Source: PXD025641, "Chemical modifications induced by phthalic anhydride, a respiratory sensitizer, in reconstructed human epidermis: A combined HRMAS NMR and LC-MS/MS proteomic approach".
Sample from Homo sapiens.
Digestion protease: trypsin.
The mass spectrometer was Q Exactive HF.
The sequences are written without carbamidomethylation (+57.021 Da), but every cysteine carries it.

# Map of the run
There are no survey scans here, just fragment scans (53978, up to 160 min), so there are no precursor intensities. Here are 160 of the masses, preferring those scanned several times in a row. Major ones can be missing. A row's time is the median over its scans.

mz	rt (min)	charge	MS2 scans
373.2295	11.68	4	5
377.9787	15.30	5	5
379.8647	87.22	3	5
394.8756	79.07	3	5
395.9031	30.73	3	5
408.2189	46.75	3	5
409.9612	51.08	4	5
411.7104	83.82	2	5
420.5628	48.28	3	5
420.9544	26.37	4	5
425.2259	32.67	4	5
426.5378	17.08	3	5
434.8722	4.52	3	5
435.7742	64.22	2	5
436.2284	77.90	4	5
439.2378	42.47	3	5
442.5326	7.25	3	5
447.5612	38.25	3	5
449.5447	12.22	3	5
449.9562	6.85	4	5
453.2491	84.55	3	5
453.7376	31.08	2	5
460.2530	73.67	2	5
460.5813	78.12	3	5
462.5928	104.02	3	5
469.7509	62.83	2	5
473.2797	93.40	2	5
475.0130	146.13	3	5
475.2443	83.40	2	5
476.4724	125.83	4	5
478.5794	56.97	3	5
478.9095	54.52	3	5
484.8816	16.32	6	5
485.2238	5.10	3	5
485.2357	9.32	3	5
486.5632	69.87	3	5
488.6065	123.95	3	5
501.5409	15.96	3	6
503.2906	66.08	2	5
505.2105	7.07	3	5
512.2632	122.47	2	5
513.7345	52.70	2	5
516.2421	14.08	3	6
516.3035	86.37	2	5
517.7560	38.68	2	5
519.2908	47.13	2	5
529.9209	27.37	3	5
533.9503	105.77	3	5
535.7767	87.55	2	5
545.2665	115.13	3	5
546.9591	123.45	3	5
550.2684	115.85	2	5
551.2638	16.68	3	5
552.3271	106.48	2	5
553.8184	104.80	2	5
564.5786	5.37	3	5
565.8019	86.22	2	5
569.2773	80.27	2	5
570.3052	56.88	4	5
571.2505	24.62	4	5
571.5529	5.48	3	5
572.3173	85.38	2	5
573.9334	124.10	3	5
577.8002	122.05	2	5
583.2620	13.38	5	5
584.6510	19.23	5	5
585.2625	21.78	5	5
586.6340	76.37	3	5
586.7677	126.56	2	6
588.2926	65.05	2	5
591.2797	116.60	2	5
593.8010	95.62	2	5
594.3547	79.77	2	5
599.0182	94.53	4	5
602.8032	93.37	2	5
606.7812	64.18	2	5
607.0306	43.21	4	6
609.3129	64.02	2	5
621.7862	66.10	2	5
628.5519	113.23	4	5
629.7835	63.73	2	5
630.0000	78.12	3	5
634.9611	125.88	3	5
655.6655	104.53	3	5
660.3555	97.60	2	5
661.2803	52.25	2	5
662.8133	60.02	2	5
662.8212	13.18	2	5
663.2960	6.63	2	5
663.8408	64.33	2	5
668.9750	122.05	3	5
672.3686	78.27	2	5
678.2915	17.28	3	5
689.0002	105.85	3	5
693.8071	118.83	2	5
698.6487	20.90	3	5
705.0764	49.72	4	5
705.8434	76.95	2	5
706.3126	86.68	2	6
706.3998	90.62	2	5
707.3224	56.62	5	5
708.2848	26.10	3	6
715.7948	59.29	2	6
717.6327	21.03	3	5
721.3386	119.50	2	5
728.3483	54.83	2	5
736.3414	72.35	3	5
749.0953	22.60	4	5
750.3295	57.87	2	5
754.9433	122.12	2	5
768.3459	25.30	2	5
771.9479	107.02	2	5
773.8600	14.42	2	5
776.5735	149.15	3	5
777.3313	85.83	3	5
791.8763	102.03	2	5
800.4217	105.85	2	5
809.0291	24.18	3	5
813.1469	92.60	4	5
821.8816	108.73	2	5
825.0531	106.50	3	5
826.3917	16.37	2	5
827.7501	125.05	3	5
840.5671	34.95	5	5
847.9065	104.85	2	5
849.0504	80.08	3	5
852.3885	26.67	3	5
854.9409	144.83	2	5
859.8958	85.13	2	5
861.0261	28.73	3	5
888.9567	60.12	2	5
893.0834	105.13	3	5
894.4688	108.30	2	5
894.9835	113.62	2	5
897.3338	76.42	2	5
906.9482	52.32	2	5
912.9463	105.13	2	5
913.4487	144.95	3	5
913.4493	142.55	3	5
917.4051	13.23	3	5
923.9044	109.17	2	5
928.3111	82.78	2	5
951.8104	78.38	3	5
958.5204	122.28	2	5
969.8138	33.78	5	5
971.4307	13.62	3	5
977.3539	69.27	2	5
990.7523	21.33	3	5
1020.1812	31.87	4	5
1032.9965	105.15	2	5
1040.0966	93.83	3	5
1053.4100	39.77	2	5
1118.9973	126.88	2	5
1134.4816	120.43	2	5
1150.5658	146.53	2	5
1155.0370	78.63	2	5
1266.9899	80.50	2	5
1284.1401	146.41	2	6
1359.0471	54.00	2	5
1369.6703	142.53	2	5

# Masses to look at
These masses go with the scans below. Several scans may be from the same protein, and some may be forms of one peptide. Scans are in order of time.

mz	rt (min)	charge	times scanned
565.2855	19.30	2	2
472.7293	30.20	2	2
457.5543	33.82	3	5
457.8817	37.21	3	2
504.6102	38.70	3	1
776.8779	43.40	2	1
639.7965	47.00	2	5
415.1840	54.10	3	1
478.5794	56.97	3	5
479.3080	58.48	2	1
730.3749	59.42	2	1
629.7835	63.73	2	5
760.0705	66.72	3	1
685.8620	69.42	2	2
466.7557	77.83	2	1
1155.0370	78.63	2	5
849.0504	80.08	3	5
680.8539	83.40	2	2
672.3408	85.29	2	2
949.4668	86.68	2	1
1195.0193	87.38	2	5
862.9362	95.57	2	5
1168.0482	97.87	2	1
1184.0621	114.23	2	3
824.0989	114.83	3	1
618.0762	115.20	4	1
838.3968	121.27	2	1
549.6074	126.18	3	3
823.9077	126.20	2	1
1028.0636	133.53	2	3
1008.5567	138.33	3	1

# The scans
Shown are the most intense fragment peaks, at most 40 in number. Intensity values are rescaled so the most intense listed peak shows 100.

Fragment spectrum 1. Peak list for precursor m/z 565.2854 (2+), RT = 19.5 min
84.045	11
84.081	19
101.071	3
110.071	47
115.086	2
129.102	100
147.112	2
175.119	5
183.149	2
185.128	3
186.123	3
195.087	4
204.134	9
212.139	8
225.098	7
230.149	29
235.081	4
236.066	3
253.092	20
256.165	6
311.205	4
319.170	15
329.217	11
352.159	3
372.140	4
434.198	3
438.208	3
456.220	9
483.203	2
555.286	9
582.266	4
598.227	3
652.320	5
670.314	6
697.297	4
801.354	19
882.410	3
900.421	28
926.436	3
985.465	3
Annotated peaks: 147.11 y1 +K, 204.13 y2 +G, 456.22 y4 +HD, 555.29 y5 +V, 670.31 y6 +D, 801.35 y7 +M, 900.42 y8 +V, 230.15 b2 +TK, 329.22 b3 +V, 926.44 b8, 129.10 y1-H2O, 186.12 y2-H2O, 438.21 y4-H2O, 882.41 y8-H2O, 212.14 b2-H2O, 311.21 b3-H2O, 225.10 int(HD-CO), 253.09 int(HD), 352.16 int(DVH), 483.20 int(MDVH), 84.08 immonium K-NH3, 110.07 immonium H
Best candidate: TKVMDVHDGK
Confidence in the match: 0.99
Lower-ranked matches: n/a

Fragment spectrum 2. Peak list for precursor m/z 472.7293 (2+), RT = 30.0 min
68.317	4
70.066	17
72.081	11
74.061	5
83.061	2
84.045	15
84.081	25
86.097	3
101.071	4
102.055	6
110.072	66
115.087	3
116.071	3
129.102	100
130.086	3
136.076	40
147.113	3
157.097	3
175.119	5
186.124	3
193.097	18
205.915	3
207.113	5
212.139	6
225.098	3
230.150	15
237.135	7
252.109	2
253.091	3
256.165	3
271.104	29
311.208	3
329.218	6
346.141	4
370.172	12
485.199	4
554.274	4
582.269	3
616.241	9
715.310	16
Against scan 1, this peptide measures about 185.11 Da lighter. The peaks in common include scan 1's b2 and b3. Shifted by that mass: scan 1's y4 to 271.10 (y2 here), y5 to 370.17 (y3 here), y6 to 485.20 (y4 here), y7 to 616.24 (y5 here), y8 to 715.31 (y6 here).
Annotated peaks: 271.10 y2 +HD, 370.17 y3 +V, 485.20 y4 +D, 616.24 y5 +M, 715.31 y6 +V, 230.15 b2 +TK, 329.22 b3 +V, 253.09 y2-H2O, 212.14 b2-H2O, 311.21 b3-H2O, 74.06 a1, 346.14 int(VMD), 72.08 immonium V, 84.08 immonium K-NH3, 110.07 immonium H
Best candidate: TKVMDVHD
Confidence in the match: 0.99
Lower-ranked matches: n/a

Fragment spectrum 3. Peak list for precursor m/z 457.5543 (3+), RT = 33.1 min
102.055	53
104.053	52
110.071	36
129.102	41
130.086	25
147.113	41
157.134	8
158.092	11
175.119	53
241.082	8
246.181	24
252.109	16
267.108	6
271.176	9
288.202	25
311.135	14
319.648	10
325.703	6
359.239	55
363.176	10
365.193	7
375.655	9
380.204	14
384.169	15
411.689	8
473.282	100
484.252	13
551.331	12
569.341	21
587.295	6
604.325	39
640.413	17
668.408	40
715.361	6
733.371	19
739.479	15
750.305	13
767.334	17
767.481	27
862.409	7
Annotated peaks: 175.12 y1 +R, 288.20 y2 +L, 359.24 y3 +A, 473.28 y4 +N, 604.33 y5 +M, 733.37 y6 +E, 862.41 y7 +E, 380.20 b3 +KNH, 319.65 b5++ +EE, 767.33 b6 +E, 384.17 b6++, 158.09 y1-NH3, 271.18 y2-NH3, 587.30 y5-NH3, 715.36 y6-H2O, 363.18 b3-NH3, 311.14 b5-NH3++, 750.31 b6-NH3, 375.66 b6-NH3++, 252.11 int(NH), 267.11 int(HE), 102.06 immonium E, 104.05 immonium M, 110.07 immonium H
Best candidate: KNHEEEMNALR
Confidence in the match: 0.99
Lower-ranked matches: n/a

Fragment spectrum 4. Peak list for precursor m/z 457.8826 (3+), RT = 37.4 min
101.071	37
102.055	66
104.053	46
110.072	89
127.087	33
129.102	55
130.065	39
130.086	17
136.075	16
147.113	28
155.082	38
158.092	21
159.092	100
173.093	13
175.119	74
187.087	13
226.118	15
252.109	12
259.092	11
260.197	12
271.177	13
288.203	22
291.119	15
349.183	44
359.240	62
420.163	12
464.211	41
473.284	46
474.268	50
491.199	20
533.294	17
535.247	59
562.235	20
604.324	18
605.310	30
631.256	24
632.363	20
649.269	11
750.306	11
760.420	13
Against scan 3, the neutral mass is about 0.98 Da heavier. Recurring here: scan 3's y1, y2 and y3. Shifted by that mass: that scan's y4 to 474.27, y5 to 605.31.
Annotated peaks: 175.12 y1 +R, 288.20 y2 +L, 359.24 y3 +A, 474.27 y4 +N(deam), 605.31 y5 +M, 158.09 y1-NH3, 271.18 y2-NH3, 226.12 b2-NH3, 750.31 b6-NH3, 102.06 immonium E, 104.05 immonium M, 110.07 immonium H
Best candidate: KNHEEEMN(deam)ALR
Confidence in the match: 0.75
Lower-ranked matches: KN(deam)HEEEMNALR (0.15)
The site of the modification is ambiguous.

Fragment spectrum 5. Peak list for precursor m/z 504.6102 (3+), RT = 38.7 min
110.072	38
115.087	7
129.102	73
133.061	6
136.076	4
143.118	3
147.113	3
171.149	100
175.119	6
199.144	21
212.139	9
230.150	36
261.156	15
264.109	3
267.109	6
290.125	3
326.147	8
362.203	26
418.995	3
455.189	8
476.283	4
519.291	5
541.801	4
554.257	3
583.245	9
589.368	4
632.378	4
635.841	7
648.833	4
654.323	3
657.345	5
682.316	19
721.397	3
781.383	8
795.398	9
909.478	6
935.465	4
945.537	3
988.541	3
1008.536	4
Annotated peaks: 133.06 y1 +N, 261.16 y2 +K, 362.20 y3 +T, 519.29 y4 +R(cit), 632.38 y5 +L, 988.54 y8 +EQV, 657.35 y11++ +STH, 199.14 b2 +VV, 781.38 b7, 648.83 y11-NH3++, 171.15 a2, 212.14 int(TK-H2O), 230.15 int(TK), 267.11 int(HE), 326.15 int(STH), 455.19 int(STHE), 110.07 immonium H
Best candidate: VVSTHEQVLR(cit)TKN
Confidence in the match: 0.90
Lower-ranked matches: n/a

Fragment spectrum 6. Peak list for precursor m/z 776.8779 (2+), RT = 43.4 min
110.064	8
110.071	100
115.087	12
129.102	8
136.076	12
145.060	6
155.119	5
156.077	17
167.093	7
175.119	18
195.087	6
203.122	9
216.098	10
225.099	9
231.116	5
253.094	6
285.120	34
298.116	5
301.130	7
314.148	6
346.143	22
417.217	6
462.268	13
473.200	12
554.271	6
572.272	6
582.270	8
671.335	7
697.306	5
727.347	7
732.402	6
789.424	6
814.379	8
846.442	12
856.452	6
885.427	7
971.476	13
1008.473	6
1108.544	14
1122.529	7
Annotated peaks: 285.12 y2 +HE, 473.20 y4 +ST, 572.27 y5 +V, 671.34 y6 +V, 856.45 y8 +GK, 971.48 y9 +D, 1108.54 y10 +H, 727.35 y13++ +MDV, 231.12 b2 +VM, 346.14 b3 +D, 582.27 b5 +VH, 697.31 b6 +D, 203.12 a2, 225.10 int(HD-CO), 253.09 int(HD), 110.07 immonium H
Best candidate: VMDVHDGKVVSTHE
Confidence in the match: 0.99
Lower-ranked matches: n/a

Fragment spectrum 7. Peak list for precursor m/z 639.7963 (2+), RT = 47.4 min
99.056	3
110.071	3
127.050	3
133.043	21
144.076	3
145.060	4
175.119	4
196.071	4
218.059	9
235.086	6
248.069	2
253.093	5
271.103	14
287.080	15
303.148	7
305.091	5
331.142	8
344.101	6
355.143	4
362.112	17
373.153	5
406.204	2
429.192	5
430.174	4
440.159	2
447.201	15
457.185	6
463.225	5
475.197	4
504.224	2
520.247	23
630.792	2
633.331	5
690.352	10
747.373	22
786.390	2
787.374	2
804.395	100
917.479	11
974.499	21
Annotated peaks: 175.12 y1 +R, 406.20 y4 +GSS, 463.23 y5 +G, 520.25 y6 +G, 633.33 y7 +I, 690.35 y8 +G, 747.37 y9 +G, 804.40 y10 +G, 917.48 y11 +I, 974.50 y12 +G, 145.06 b2 +GS, 305.09 b3 +C, 362.11 b4 +G, 475.20 b5 +I, 786.39 y10-H2O, 787.37 y10-NH3, 127.05 b2-H2O, 287.08 b3-H2O, 344.10 b4-H2O, 457.19 b5-H2O, 447.20 a5, 630.79 precursor-H2O++, 218.06 int(CG), 248.07 int(SC), 331.14 int(CGI), 133.04 immonium C(cam)
Best candidate: GSCGIGGGIGGGSSR
Confidence in the match: 0.99
Lower-ranked matches: n/a

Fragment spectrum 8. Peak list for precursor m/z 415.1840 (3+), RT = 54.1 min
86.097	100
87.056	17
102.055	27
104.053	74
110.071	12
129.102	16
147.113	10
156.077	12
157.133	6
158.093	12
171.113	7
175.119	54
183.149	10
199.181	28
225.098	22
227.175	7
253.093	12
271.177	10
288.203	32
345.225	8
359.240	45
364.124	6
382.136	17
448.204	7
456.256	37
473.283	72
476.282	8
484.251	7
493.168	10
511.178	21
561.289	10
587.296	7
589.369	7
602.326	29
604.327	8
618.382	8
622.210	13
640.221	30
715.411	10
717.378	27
Against scan 3, the neutral mass is about 127.11 Da lighter. Recurring here: scan 3's y1, y2, y3, y4 and y5. Moved by the same mass: that scan's b3 to 253.09 (b2 here), b6 to 640.22 (b5 here).
Annotated peaks: 175.12 y1 +R, 288.20 y2 +L, 359.24 y3 +A, 473.28 y4 +N, 604.33 y5 +M, 253.09 b2 +N(deam)H, 382.14 b3 +E, 511.18 b4 +E, 640.22 b5 +E, 158.09 y1-NH3, 271.18 y2-NH3, 456.26 y4-NH3, 587.30 y5-NH3, 364.12 b3-H2O, 493.17 b4-H2O, 622.21 b5-H2O, 225.10 a2, 86.10 immonium L/I, 87.06 immonium N, 102.06 immonium E, 104.05 immonium M, 110.07 immonium H
Best candidate: N(deam)HEEEMNALR
Confidence in the match: 0.99
Lower-ranked matches: n/a

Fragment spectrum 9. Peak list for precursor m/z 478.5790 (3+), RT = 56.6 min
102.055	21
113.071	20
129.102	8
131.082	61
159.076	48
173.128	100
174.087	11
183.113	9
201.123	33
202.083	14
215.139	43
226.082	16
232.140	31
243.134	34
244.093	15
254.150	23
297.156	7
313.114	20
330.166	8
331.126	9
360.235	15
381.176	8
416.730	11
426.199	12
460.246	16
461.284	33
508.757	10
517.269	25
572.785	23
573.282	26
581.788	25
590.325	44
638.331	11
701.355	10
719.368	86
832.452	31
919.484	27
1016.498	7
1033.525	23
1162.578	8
Annotated peaks: 232.14 y2 +GR, 360.24 y3 +K, 461.28 y4 +T, 590.33 y5 +E, 719.37 y6 +E, 832.45 y7 +L, 416.73 y7++, 919.48 y8 +S, 460.25 y8++, 1033.53 y9 +N, 517.27 y9++, 1162.58 y10 +E, 581.79 y10++, 638.33 y11++ +L, 159.08 b2 +AS, 701.36 y6-H2O, 1016.50 y9-NH3, 508.76 y9-NH3++, 572.79 y10-H2O++, 254.15 b3-H2O, 131.08 a2, 173.13 int(SL-CO), 174.09 int(NS-CO), 183.11 int(SL-H2O), 201.12 int(SL), 202.08 int(NS), 215.14 int(LE-CO), 226.08 int(EN-H2O), 243.13 int(LE), 244.09 int(EN), 313.11 int(ENS-H2O), 330.17 int(SLE), 331.13 int(ENS), 102.06 immonium E, 573.28 y10-H2O++ isotope
Best candidate: ASLENSLEETKGR
Confidence in the match: 0.99
Lower-ranked matches: n/a

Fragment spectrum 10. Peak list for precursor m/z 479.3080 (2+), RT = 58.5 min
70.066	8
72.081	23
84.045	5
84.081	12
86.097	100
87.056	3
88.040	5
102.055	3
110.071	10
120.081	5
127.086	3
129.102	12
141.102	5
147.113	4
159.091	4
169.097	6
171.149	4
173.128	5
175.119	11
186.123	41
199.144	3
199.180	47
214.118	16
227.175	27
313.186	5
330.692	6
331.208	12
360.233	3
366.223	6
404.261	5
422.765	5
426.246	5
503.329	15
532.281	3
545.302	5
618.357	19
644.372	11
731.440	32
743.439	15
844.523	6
Annotated peaks: 175.12 y1 +R, 404.26 y3 +KT, 503.33 y4 +V, 618.36 y5 +D, 731.44 y6 +L, 366.22 y6++, 844.52 y7 +L, 422.77 y7++, 227.18 b2 +IL, 199.18 a2, 72.08 immonium V, 84.08 immonium K-NH3, 86.10 immonium L/I, 88.04 immonium D
Best candidate: ILLDVKTR
Confidence in the match: 0.99
Lower-ranked matches: n/a
Apparently also in the isolation window: NVVVVDGVR, 2+, precursor 478.78. Ions: 214.12 b2, 313.19 b3, 331.21 y3, 545.30 y5, 644.37 y6, 743.44 y7

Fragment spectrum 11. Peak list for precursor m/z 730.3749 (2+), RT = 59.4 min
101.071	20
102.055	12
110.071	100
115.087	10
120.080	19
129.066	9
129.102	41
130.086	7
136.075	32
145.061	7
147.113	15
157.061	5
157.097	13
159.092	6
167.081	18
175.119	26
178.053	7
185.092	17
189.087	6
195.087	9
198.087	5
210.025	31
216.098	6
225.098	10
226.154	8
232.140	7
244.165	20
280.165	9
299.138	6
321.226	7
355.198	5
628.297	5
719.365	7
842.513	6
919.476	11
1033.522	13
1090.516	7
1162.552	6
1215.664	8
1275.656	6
Relative to scan 9, the neutral mass is about 26.02 Da heavier. Recurring here: scan 9's y2, y6, y8, y9 and y10. Moved by the same mass: scan 9's b2 to 185.09.
Annotated peaks: 175.12 y1 +R, 232.14 y2 +G, 719.37 y6, 919.48 y8 +SL, 1033.52 y9 +N, 1162.55 y10 +E, 1275.66 y11 +L, 185.09 b2 +(+26)-AS, 628.30 b6, 167.08 b2-H2O, 280.17 b3-H2O, 157.10 a2, 102.06 immonium E
Best candidate: (+26)-ASLENSLEETKGR
Confidence in the match: 0.80
Lower-ranked matches: something else (0.20)

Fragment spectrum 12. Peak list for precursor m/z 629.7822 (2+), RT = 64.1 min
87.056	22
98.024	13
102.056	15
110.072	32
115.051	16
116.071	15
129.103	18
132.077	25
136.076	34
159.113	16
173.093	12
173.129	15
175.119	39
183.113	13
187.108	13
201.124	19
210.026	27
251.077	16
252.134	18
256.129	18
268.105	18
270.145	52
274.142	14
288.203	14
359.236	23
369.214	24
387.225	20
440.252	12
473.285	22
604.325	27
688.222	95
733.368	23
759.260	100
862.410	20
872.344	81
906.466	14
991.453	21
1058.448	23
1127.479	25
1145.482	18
Annotated peaks: 175.12 y1 +R, 288.20 y2 +L, 473.29 y4 +NA, 604.33 y5 +M, 733.37 y6 +E, 862.41 y7 +E, 991.45 y8 +E, 268.11 b2 +NH(ox), 1127.48 y9-NH3, 251.08 b2-NH3, 87.06 a1, 102.06 immonium E, 110.07 immonium H
Best candidate: NH(ox)EEEMNALR
Confidence in the match: 0.40
Lower-ranked matches: something else (0.60)

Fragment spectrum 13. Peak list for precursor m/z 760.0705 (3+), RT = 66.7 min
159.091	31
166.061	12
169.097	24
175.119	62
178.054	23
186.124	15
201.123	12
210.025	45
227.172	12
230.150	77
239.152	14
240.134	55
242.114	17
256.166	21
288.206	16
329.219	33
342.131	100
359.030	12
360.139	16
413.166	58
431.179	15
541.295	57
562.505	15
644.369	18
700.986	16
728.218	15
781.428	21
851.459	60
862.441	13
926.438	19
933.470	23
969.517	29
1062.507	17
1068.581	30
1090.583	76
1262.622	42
Against scan 1, this peptide measures about 1148.63 Da heavier. Recurring here: that scan's b2, b3 and b8.
Annotated peaks: 175.12 y1 +R, 288.21 y2 +L, 644.37 y5 +EQV, 781.43 y6 +H, 969.52 y8 +ST, 1068.58 y9 +V, 230.15 b2 +TK, 329.22 b3 +V, 926.44 b8
Best candidate: TKVMDVHDGKVVSTHEQVLR
Confidence in the match: 0.90
Lower-ranked matches: n/a

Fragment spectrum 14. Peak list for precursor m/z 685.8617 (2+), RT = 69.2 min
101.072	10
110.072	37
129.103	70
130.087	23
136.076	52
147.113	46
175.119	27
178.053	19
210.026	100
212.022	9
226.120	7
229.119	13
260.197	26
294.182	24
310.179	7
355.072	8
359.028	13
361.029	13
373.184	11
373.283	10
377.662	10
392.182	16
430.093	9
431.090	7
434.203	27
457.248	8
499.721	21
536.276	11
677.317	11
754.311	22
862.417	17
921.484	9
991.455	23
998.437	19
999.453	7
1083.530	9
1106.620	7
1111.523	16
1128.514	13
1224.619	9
Annotated peaks: 147.11 y1 +K, 260.20 y2 +L, 373.28 y3 +L, 373.18 b3 +RTD, 754.31 b6 +EHD, 377.66 b6++, 434.20 b7++ +L, 998.44 b8 +M, 499.72 b8++, 1111.52 b9 +L, 1224.62 b10 +L, 129.10 y1-H2O, 130.09 y1-NH3, 1083.53 a9, 110.07 immonium H
Best candidate: RTDEHDLMLLK
Confidence in the match: 0.99
Lower-ranked matches: n/a

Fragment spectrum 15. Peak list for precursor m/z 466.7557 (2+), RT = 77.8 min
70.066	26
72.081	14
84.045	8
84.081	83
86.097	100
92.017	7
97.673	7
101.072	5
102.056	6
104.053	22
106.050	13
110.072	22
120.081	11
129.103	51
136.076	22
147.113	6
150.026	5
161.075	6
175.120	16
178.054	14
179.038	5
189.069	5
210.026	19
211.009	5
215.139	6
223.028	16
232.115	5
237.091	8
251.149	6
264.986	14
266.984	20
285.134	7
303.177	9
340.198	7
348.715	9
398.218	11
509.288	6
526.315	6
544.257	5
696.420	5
Annotated peaks: 106.05 y1 +S, 237.09 y2 +M, 544.26 y5 +HLG, 526.32 b4, 696.42 b6 +LG, 348.72 b6++, 509.29 b4-NH3, 340.20 b6-NH3++, 398.22 int(LFH), 84.08 immonium K-NH3, 86.10 immonium L/I, 104.05 immonium M, 110.07 immonium H, 120.08 immonium F
Best candidate: KLFHLGMS
Confidence in the match: 0.98
Lower-ranked matches: n/a

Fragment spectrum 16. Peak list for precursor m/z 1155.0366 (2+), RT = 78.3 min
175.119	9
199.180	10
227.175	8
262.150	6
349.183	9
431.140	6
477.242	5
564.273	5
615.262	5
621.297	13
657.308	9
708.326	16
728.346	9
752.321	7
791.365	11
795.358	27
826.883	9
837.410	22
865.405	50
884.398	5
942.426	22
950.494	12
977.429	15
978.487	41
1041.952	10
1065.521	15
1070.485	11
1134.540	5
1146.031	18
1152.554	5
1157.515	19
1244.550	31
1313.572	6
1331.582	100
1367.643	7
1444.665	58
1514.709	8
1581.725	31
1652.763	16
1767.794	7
Annotated peaks: 175.12 y1 +R, 262.15 y2 +S, 349.18 y3 +S, 477.24 y4 +Q, 564.27 y5 +S, 621.30 y6 +G, 708.33 y7 +S, 795.36 y8 +S, 942.43 y9 +F, 1070.49 y10 +Q, 1157.52 y11 +S, 1244.55 y12 +S, 1331.58 y13 +S, 1444.67 y14 +L, 1581.73 y15 +H, 791.37 y15++, 1652.76 y16 +A, 826.88 y16++, 1767.79 y17 +D, 884.40 y17++, 977.43 y19++ +GE, 1041.95 y20++ +E, 227.18 b2 +LL, 657.31 b6, 728.35 b7 +A, 865.41 b8 +H, 978.49 b9 +L, 1065.52 b10 +S, 1152.55 b11 +S, 1367.64 b13 +SQ, 1514.71 b14 +F, 1313.57 y13-H2O, 1134.54 b11-H2O, 199.18 a2, 837.41 a8, 950.49 a9, 1146.03 precursor-H2O++, 431.14 int(EGED)
Best candidate: LLEGEDAHLSSSQFSSGSQSSR
Confidence in the match: 0.99
Lower-ranked matches: n/a

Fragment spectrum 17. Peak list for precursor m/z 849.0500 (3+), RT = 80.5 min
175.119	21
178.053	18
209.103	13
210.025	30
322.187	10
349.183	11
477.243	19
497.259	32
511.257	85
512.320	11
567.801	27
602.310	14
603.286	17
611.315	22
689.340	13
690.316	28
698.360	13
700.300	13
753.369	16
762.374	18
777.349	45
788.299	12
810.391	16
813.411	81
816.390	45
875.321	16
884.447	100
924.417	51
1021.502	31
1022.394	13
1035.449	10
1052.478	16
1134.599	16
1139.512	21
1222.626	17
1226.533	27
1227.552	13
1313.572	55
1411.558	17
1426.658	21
Against scan 16, this peptide measures about 236.07 Da heavier. Recurring here: scan 16's y1, y3 and y4.
Annotated peaks: 175.12 y1 +R, 349.18 y3 +SS, 477.24 y4 +Q, 788.30 y7 +SGS(ph), 875.32 y8 +S, 1022.39 y9 +F, 1411.56 y13, 512.32 b4, 813.41 b7 +GED, 884.45 b8 +A, 1021.50 b9 +H, 511.26 b9++, 1134.60 b10 +L, 567.80 b10++, 611.32 b11++ +S, 762.37 b14++ +SSQ, 603.29 y6-H3PO4, 690.32 y7-H3PO4, 777.35 y8-H3PO4, 924.42 y9-H3PO4, 1052.48 y10-H3PO4, 1139.51 y11-H3PO4, 1226.53 y12-H3PO4, 1313.57 y13-H3PO4, 1426.66 y14-H3PO4, 602.31 b11-H2O++, 689.34 b13-H2O++, 753.37 b14-H2O++, 816.39 precursor-H3PO4+++, 209.10 int(AH), 322.19 int(AHL)
Best candidate: RLLEGEDAHLSSSQFSSGS(ph)QSSR
Confidence in the match: 0.95
Lower-ranked matches: n/a

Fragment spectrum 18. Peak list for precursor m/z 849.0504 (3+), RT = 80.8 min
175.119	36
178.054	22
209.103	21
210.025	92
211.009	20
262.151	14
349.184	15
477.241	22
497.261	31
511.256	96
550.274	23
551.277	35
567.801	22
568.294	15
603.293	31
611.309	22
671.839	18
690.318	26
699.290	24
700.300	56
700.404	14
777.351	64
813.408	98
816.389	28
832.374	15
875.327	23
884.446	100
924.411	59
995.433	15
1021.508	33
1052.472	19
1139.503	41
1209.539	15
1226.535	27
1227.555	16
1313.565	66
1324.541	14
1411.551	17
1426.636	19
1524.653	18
Same precursor as scan 17 and at about the same time. Recurring here: scan 17's b9++, b10++, b11++, y1, y3, y4, y8 and y13.
Annotated peaks: 175.12 y1 +R, 262.15 y2 +S, 349.18 y3 +S, 477.24 y4 +Q, 875.33 y8, 1411.55 y13, 813.41 b7, 884.45 b8 +A, 1021.51 b9 +H, 511.26 b9++, 567.80 b10++ +L, 611.31 b11++ +S, 690.32 y7-H3PO4, 777.35 y8-H3PO4, 924.41 y9-H3PO4, 1052.47 y10-H3PO4, 1139.50 y11-H3PO4, 1226.54 y12-H3PO4, 1313.57 y13-H3PO4, 816.39 precursor-H3PO4+++, 209.10 int(AH)
Best candidate: RLLEGEDAHLSSSQFSSGS(ph)QSSR
Confidence in the match: 0.90
Lower-ranked matches: RLLEGEDAHLSSSQFSS(ph)GSQSSR (0.05)
The site of the modification is ambiguous.

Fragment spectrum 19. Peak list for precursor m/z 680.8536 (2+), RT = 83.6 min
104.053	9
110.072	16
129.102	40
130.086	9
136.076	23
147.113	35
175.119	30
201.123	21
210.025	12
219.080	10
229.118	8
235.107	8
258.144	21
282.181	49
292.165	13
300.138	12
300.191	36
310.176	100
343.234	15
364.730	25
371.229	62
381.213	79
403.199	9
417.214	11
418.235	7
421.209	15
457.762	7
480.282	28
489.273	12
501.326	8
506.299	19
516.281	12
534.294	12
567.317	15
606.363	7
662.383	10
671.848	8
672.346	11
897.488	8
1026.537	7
Annotated peaks: 175.12 y1 +R, 501.33 y4 +GLR, 364.73 y6++ +IN, 457.76 y8++ +AD, 219.08 b2 +MS, 897.49 y8-NH3, 1026.54 y9-NH3, 300.14 b3-H2O, 671.85 precursor-H2O++, 672.35 precursor-NH3++, 104.05 immonium M
Best candidate: MSVEADINGLRR
Confidence in the match: 0.90
Lower-ranked matches: n/a

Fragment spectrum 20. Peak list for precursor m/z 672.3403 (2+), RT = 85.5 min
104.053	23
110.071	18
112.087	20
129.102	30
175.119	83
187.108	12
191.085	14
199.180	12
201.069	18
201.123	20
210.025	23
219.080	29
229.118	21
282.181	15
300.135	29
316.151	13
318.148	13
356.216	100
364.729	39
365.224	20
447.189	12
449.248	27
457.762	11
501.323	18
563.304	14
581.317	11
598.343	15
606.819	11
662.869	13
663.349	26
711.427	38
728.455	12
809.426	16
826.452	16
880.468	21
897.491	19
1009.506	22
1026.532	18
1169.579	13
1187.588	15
Annotated peaks: no ion series assigned
Best candidate: not identified

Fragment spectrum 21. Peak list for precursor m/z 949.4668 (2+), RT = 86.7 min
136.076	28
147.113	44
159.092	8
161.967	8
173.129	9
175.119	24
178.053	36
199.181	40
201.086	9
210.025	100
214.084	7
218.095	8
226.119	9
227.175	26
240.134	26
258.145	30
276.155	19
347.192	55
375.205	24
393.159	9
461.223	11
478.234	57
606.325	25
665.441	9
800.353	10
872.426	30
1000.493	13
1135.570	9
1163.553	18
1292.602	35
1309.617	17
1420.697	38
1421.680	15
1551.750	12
Annotated peaks: 147.11 y1 +K, 276.16 y2 +E, 347.19 y3 +A, 478.23 y4 +M, 606.33 y5 +K, 227.18 b2 +IL, 872.43 b7, 1000.49 b8 +Q, 1163.55 b9 +Y, 1292.60 b10 +E, 1420.70 b11 +K, 1551.75 b12 +M, 258.15 y2-H2O, 199.18 a2, 201.09 int(AE), 136.08 immonium Y
Best candidate: ILNEMRDQYEKMAEK
Confidence in the match: 0.90
Lower-ranked matches: n/a

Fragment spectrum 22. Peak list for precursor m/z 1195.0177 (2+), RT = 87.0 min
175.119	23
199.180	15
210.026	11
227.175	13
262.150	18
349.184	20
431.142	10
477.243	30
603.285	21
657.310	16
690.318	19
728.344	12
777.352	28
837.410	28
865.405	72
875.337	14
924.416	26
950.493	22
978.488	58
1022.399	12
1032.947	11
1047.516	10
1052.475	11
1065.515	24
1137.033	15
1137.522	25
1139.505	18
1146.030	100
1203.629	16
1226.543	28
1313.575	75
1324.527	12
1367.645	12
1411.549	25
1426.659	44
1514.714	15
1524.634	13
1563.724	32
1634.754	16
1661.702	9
Compared with scan 16, this peptide measures about 79.96 Da heavier. The peaks in common include scan 16's b9, b10, b13, b14, y1, y2, y3 and y4. Shifted by that mass: scan 16's y8 to 875.34, y9 to 1022.40, y12 to 1324.53, y13 to 1411.55, y14 to 1524.63.
Annotated peaks: 175.12 y1 +R, 262.15 y2 +S, 349.18 y3 +S, 477.24 y4 +Q, 875.34 y8, 1022.40 y9 +F, 1324.53 y12 +SSQ, 1411.55 y13 +S, 1524.63 y14 +L, 1661.70 y15 +H, 227.18 b2 +LL, 657.31 b6, 728.34 b7 +A, 865.41 b8 +H, 978.49 b9 +L, 1065.52 b10 +S, 1367.65 b13 +SSQ, 1514.71 b14 +F, 603.29 y6-H3PO4, 690.32 y7-H3PO4, 777.35 y8-H3PO4, 924.42 y9-H3PO4, 1052.48 y10-H3PO4, 1139.51 y11-H3PO4, 1226.54 y12-H3PO4, 1313.58 y13-H3PO4, 1426.66 y14-H3PO4, 1563.72 y15-H3PO4, 1634.75 y16-H3PO4, 1032.95 y20-H3PO4++, 1047.52 b10-H2O, 199.18 a2, 837.41 a8, 950.49 a9, 1146.03 precursor-H3PO4++, 431.14 int(EGED)
Best candidate: LLEGEDAHLSSSQFSSGS(ph)QSSR
Confidence in the match: 0.90
Lower-ranked matches: LLEGEDAHLSSSQFSS(ph)GSQSSR (0.05)
The site of the modification is ambiguous.

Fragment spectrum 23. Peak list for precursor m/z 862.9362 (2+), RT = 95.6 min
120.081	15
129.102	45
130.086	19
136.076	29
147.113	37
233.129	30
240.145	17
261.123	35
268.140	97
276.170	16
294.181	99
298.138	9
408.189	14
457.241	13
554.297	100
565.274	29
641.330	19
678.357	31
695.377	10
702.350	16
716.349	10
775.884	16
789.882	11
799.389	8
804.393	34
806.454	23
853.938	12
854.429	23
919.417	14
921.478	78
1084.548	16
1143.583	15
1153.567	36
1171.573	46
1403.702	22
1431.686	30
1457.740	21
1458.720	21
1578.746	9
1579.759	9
Annotated peaks: 147.11 y1 +K, 294.18 y2 +F, 457.24 y3 +Y, 554.30 y4 +P, 641.33 y5 +S, 804.39 y6 +Y, 919.42 y7 +D, 1457.74 y12, 268.14 b2 +(pyro)-QR, 565.27 b5 +PAE, 678.36 b6 +I, 806.45 b7 +K, 921.48 b8 +D, 1084.55 b9 +Y, 1171.57 b10 +S, 1431.69 b12 +PY, 716.35 b12++, 1578.75 b13 +F, 789.88 b13++, 129.10 y1-H2O, 130.09 y1-NH3, 276.17 y2-H2O, 1153.57 b10-H2O, 240.15 a2, 1143.58 a10, 1403.70 a12, 853.94 precursor-H2O++, 854.43 precursor-NH3++, 233.13 int(PY-CO), 261.12 int(PY), 298.14 int(PAE), 408.19 int(PYF), 120.08 immonium F, 136.08 immonium Y, 1579.76 b13 isotope
Best candidate: (pyro)-QRPAEIKDYSPYFK
Confidence in the match: 0.99
Lower-ranked matches: n/a

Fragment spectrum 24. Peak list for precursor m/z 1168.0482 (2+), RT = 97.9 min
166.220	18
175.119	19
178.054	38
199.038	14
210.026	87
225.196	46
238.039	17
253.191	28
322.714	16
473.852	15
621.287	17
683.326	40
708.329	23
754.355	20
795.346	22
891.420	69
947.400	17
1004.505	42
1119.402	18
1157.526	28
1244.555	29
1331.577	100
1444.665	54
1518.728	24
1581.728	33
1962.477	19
Relative to scan 16, the neutral mass is about 26.02 Da heavier. The peaks in common include that scan's y1, y6, y7, y11, y12, y13, y14 and y15. Shifted by that mass: scan 16's b2 to 253.19, b6 to 683.33, b7 to 754.36, b8 to 891.42, b9 to 1004.51.
Annotated peaks: 175.12 y1 +R, 621.29 y6, 708.33 y7 +S, 1157.53 y11, 1244.56 y12 +S, 1331.58 y13 +S, 1444.67 y14 +L, 1581.73 y15 +H, 253.19 b2 +(+26)-LL, 683.33 b6, 754.36 b7 +A, 891.42 b8 +H, 1004.51 b9 +L, 225.20 a2
Best candidate: (+26)-LLEGEDAHLSSSQFSSGSQSSR
Confidence in the match: 0.90
Lower-ranked matches: n/a

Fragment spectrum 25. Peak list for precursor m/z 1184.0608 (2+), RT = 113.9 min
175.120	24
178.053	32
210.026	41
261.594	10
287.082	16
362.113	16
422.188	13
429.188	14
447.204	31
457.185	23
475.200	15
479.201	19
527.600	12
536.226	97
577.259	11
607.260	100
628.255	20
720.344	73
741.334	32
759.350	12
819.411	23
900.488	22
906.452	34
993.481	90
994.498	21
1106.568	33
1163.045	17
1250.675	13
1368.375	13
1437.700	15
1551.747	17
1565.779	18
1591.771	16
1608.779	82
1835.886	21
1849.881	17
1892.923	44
Compared with scan 7, this peptide measures about 1088.53 Da heavier. Shared peaks include that scan's b4, b5 and y1. Shifted by that mass: that scan's y5 to 1551.75 (y16 here), y6 to 1608.78 (y17 here), y9 to 1835.89 (y20 here), y10 to 1892.92 (y21 here).
Annotated peaks: 175.12 y1 +R, 422.19 y3 +SC, 479.20 y4 +G, 536.23 y5 +G, 607.26 y6 +A, 720.34 y7 +L, 819.41 y8 +V, 906.45 y9 +S, 993.48 y10 +S, 1106.57 y11 +I, 1437.70 y14 +SSR(cit), 1551.75 y16 +GG, 1608.78 y17 +G, 1835.89 y20 +GGI, 1892.92 y21 +G, 362.11 b4, 475.20 b5 +I, 759.35 b9, 1591.77 y17-NH3, 994.50 y22-H2O++, 287.08 b3-H2O, 457.19 b5-H2O, 628.26 b8-H2O, 741.33 b9-H2O, 447.20 a5
Best candidate: GSCGIGGGIGGGSSR(cit)ISSVLAGGSCR
Confidence in the match: 0.90
Lower-ranked matches: n/a

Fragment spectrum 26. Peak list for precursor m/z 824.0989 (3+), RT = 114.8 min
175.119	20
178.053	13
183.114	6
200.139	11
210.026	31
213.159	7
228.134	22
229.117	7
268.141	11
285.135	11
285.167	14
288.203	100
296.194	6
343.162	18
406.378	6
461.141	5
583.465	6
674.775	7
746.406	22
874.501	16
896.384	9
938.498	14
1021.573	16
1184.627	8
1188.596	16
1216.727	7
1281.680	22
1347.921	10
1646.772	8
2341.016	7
Annotated peaks: 175.12 y1 +R, 288.20 y2 +L, 746.41 y6, 874.50 y7 +K, 1021.57 y8 +F, 1184.63 y9 +Y, 1281.68 y10 +P, 285.17 b2 +QR, 938.50 b8, 1188.60 b10 +YS, 268.14 b2-NH3, 229.12 int(DL)
Best candidate: QRPAEIKDYSPYFKTIEDLR as its M+1 isotope
Confidence in the match: 0.90
Lower-ranked matches: n/a

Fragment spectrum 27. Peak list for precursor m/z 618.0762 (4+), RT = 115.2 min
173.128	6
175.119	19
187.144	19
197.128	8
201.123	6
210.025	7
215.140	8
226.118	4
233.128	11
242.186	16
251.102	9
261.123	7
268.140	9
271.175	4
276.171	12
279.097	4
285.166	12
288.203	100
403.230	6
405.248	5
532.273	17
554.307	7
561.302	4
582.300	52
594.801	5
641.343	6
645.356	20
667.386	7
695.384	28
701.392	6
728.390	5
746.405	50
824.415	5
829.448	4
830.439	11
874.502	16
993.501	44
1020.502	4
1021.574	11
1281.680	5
Annotated peaks: 175.12 y1 +R, 288.20 y2 +L, 403.23 y3 +D, 532.27 y4 +E, 645.36 y5 +I, 746.41 y6 +T, 874.50 y7 +K, 1021.57 y8 +F, 1281.68 y10 +PY, 641.34 y10++, 285.17 b2 +QR, 582.30 b5 +PAE, 695.38 b6 +I, 594.80 b10++, 271.18 y2-NH3, 728.39 y6-H2O, 268.14 b2-NH3, 554.31 a5, 667.39 a6, 187.14 int(TI-CO), 197.13 int(TI-H2O), 215.14 int(TI), 233.13 int(PY-CO), 242.19 int(IK), 251.10 int(YS), 261.12 int(PY), 276.17 int(FK), 279.10 int(DY)
Best candidate: QRPAEIKDYSPYFKTIEDLR
Confidence in the match: 0.99
Lower-ranked matches: n/a

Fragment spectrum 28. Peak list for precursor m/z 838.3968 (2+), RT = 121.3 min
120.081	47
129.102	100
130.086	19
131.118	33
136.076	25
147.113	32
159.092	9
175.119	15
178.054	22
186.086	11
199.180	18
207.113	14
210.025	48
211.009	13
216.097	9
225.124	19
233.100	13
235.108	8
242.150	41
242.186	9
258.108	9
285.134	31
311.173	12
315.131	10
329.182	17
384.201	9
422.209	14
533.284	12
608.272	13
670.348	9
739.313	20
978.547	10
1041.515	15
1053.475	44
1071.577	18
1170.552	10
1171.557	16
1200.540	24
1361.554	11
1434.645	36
Annotated peaks: 147.11 y1 +K, 422.21 y4 +SGM, 608.27 y6 +GE, 739.31 y7 +M, 1053.48 y11, 1200.54 y12 +F, 1434.65 y14 +SF, 242.15 b2 +LQ, 329.18 b3 +S, 129.10 y1-H2O, 130.09 y1-NH3, 225.12 b2-NH3, 311.17 b3-H2O, 207.11 int(SF-CO), 216.10 int(QS), 235.11 int(SF), 120.08 immonium F
Best candidate: LQSFFGGTVMGESGMK
Confidence in the match: 0.99
Lower-ranked matches: n/a

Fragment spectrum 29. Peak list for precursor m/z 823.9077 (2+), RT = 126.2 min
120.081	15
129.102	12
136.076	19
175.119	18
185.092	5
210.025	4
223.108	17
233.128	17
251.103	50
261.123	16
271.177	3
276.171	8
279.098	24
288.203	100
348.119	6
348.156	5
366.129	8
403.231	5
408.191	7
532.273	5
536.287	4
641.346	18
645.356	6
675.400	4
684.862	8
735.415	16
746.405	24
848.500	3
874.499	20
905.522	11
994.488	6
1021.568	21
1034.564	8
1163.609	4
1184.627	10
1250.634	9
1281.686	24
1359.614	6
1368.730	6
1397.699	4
Relative to scan 27, the neutral mass is about 822.47 Da lighter. Shared peaks include scan 27's y3, y4, y5, y6, y7, y8, y10 and y10++.
Annotated peaks: 175.12 y1 +R, 288.20 y2 +L, 403.23 y3 +D, 532.27 y4 +E, 645.36 y5 +I, 746.41 y6 +T, 874.50 y7 +K, 1021.57 y8 +F, 1184.63 y9 +Y, 1281.69 y10 +P, 641.35 y10++, 684.86 y11++ +S, 279.10 b2 +DY, 366.13 b3 +S, 1359.61 b11, 271.18 y2-NH3, 348.12 b3-H2O, 251.10 a2, 185.09 int(SP), 233.13 int(PY-CO), 261.12 int(PY), 276.17 int(FK), 348.16 int(YSP), 408.19 int(PYF), 536.29 int(PYFK), 120.08 immonium F, 136.08 immonium Y
Best candidate: DYSPYFKTIEDLR
Confidence in the match: 0.99
Lower-ranked matches: n/a

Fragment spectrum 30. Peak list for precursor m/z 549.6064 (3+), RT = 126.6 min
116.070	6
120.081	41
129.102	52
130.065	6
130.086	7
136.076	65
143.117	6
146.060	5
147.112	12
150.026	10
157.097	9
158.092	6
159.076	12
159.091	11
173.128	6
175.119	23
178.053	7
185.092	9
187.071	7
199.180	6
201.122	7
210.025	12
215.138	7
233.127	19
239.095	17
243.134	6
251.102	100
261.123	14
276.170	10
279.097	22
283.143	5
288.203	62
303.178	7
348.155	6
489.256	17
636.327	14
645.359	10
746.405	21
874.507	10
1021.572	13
The same neutral mass as scan 29, in a different charge state and at about the same time. The peaks in common include scan 29's b2, y1, y2, y5, y6, y7 and y8.
Annotated peaks: 175.12 y1 +R, 288.20 y2 +L, 645.36 y5 +IED, 746.41 y6 +T, 874.51 y7 +K, 1021.57 y8 +F, 279.10 b2 +DY, 158.09 y1-NH3, 251.10 a2, 157.10 int(SP-CO), 185.09 int(SP), 215.14 int(TI), 233.13 int(PY-CO), 243.13 int(IE), 261.12 int(PY), 276.17 int(FK), 348.16 int(YSP), 120.08 immonium F, 136.08 immonium Y
Best candidate: DYSPYFKTIEDLR
Confidence in the match: 0.99
Lower-ranked matches: n/a

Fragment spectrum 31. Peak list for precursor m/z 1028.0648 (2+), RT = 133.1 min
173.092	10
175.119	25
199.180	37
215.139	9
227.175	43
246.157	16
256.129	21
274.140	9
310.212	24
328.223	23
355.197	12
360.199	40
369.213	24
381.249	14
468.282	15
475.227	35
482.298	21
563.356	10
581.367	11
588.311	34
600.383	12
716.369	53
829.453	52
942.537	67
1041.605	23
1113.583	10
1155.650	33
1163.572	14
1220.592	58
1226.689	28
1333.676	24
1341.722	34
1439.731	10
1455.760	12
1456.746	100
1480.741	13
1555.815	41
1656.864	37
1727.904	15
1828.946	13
Annotated peaks: 175.12 y1 +R, 246.16 y2 +A, 360.20 y3 +N, 475.23 y4 +D, 588.31 y5 +I, 716.37 y6 +Q, 829.45 y7 +L, 942.54 y8 +L, 1041.61 y9 +V, 1155.65 y10 +N, 1226.69 y11 +A, 1341.72 y12 +N(deam), 1456.75 y13 +D, 1555.82 y14 +V, 1656.86 y15 +T, 1727.90 y16 +A, 1828.95 y17 +T, 227.18 b2 +IL, 328.22 b3 +T, 1113.58 b11, 1439.73 y13-NH3, 310.21 b3-H2O, 381.25 b4-H2O, 482.30 b5-H2O, 581.37 b6-H2O, 199.18 a2, 173.09 int(TA), 215.14 int(LT), 256.13 int(TAT-H2O), 274.14 int(TAT)
Best candidate: ILTATVDN(deam)ANVLLQIDNAR
Confidence in the match: 0.99
Lower-ranked matches: n/a

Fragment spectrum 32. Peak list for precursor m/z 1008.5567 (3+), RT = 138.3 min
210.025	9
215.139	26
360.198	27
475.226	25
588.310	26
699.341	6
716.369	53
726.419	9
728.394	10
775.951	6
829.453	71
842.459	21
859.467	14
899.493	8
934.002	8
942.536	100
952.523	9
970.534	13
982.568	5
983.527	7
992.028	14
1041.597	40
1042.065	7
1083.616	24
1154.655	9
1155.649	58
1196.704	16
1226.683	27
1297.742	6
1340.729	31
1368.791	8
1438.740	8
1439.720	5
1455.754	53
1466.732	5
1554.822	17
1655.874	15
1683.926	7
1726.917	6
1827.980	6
Relative to scan 31, the neutral mass is about 968.53 Da heavier. The peaks in common include scan 31's y4, y5, y6, y7, y8, y9, y10 and y11.
Annotated peaks: 360.20 y3 +NAR, 475.23 y4 +D, 588.31 y5 +I, 716.37 y6 +Q, 829.45 y7 +L, 942.54 y8 +L, 1041.60 y9 +V, 1155.65 y10 +N, 1226.68 y11 +A, 1340.73 y12 +N, 1455.75 y13 +D, 1554.82 y14 +V, 1655.87 y15 +T, 1726.92 y16 +A, 215.14 b2 +TI, 728.39 b6, 970.53 b8 +NK, 1083.62 b9 +I, 1196.70 b10 +L, 1297.74 b11 +T, 1368.79 b12 +A, 1683.93 b15 +TVD, 899.49 b16++ +N, 992.03 b18++ +AN, 1154.66 b21++ +VLL, 699.34 y6-NH3, 1438.74 y13-NH3, 952.52 b8-H2O, 726.42 b13-H2O++, 775.95 b14-H2O++
Best candidate: TIEDLRNKILTATVDNANVLLQIDNAR
Confidence in the match: 0.99
Lower-ranked matches: n/a

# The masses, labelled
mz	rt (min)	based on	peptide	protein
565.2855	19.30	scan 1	TKVMDVHDGK	KRT14 (or a close relative)
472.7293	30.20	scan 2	TKVMDVHD	KRT14 (or a close relative)
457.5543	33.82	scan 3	KNHEEEMNALR	KRT14 (or a close relative)
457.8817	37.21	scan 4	KNHEEEMN(deam)ALR (site uncertain)	KRT14 (or a close relative)
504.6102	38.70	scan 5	VVSTHEQVLR(cit)TKN	KRT14 (or a close relative)
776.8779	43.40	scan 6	VMDVHDGKVVSTHE	KRT14 (or a close relative)
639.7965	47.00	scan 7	GSCGIGGGIGGGSSR	KRT14 (or a close relative)
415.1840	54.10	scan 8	N(deam)HEEEMNALR	KRT14 (or a close relative)
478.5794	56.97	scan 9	ASLENSLEETKGR	KRT14 (or a close relative)
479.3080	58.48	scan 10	ILLDVKTR	KRT14 (or a close relative)
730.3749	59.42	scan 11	(+26)-ASLENSLEETKGR (uncertain)	KRT14 (or a close relative), if the peptide is right
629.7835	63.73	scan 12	NH(ox)EEEMNALR (only a guess)	KRT14 (or a close relative), if the peptide is right
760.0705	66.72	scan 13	TKVMDVHDGKVVSTHEQVLR	KRT14 (or a close relative)
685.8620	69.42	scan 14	RTDEHDLMLLK	KLK10
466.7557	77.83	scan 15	KLFHLGMS	SQOR
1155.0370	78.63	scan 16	LLEGEDAHLSSSQFSSGSQSSR	KRT14 (or a close relative)
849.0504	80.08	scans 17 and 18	RLLEGEDAHLSSSQFSSGS(ph)QSSR	KRT14 (or a close relative)
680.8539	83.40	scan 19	MSVEADINGLRR	KRT14 (or a close relative)
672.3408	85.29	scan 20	unlabelled	-
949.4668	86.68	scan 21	ILNEMRDQYEKMAEK	KRT14 (or a close relative)
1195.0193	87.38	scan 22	LLEGEDAHLSSSQFSSGS(ph)QSSR (site uncertain)	KRT14 (or a close relative)
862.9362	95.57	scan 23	(pyro)-QRPAEIKDYSPYFK	KRT14 (or a close relative)
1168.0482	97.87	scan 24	(+26)-LLEGEDAHLSSSQFSSGSQSSR	KRT14 (or a close relative)
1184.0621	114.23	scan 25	GSCGIGGGIGGGSSR(cit)ISSVLAGGSCR	KRT14 (or a close relative)
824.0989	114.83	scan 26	QRPAEIKDYSPYFKTIEDLR as its M+1 isotope	KRT14 (or a close relative)
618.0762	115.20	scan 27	QRPAEIKDYSPYFKTIEDLR	KRT14 (or a close relative)
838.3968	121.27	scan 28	LQSFFGGTVMGESGMK	ITGA3
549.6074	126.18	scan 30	DYSPYFKTIEDLR	KRT14 (or a close relative)
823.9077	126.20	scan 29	DYSPYFKTIEDLR	KRT14 (or a close relative)
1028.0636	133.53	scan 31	ILTATVDN(deam)ANVLLQIDNAR	KRT14 (or a close relative)
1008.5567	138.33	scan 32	TIEDLRNKILTATVDNANVLLQIDNAR	KRT14 (or a close relative)

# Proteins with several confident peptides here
- Scans 1, 2, 3, 4, 5, 6, 7, 8, 9, 10, 13, 16, 17, 18, 19, 21, 22, 23, 24, 25, 26, 27, 29, 30, 31 and 32: 20 peptides of Keratin, type I cytoskeletal 14 (KRT14, P02533). These scans cover residues 16-41, 154-194, 212-223, 251-261, 283-297, 353-365, 400-407, 417-439 and 450-472 of its 472 residues. 9 of the peptides could also come from a close relative. Scans 11 and 12 may belong here too.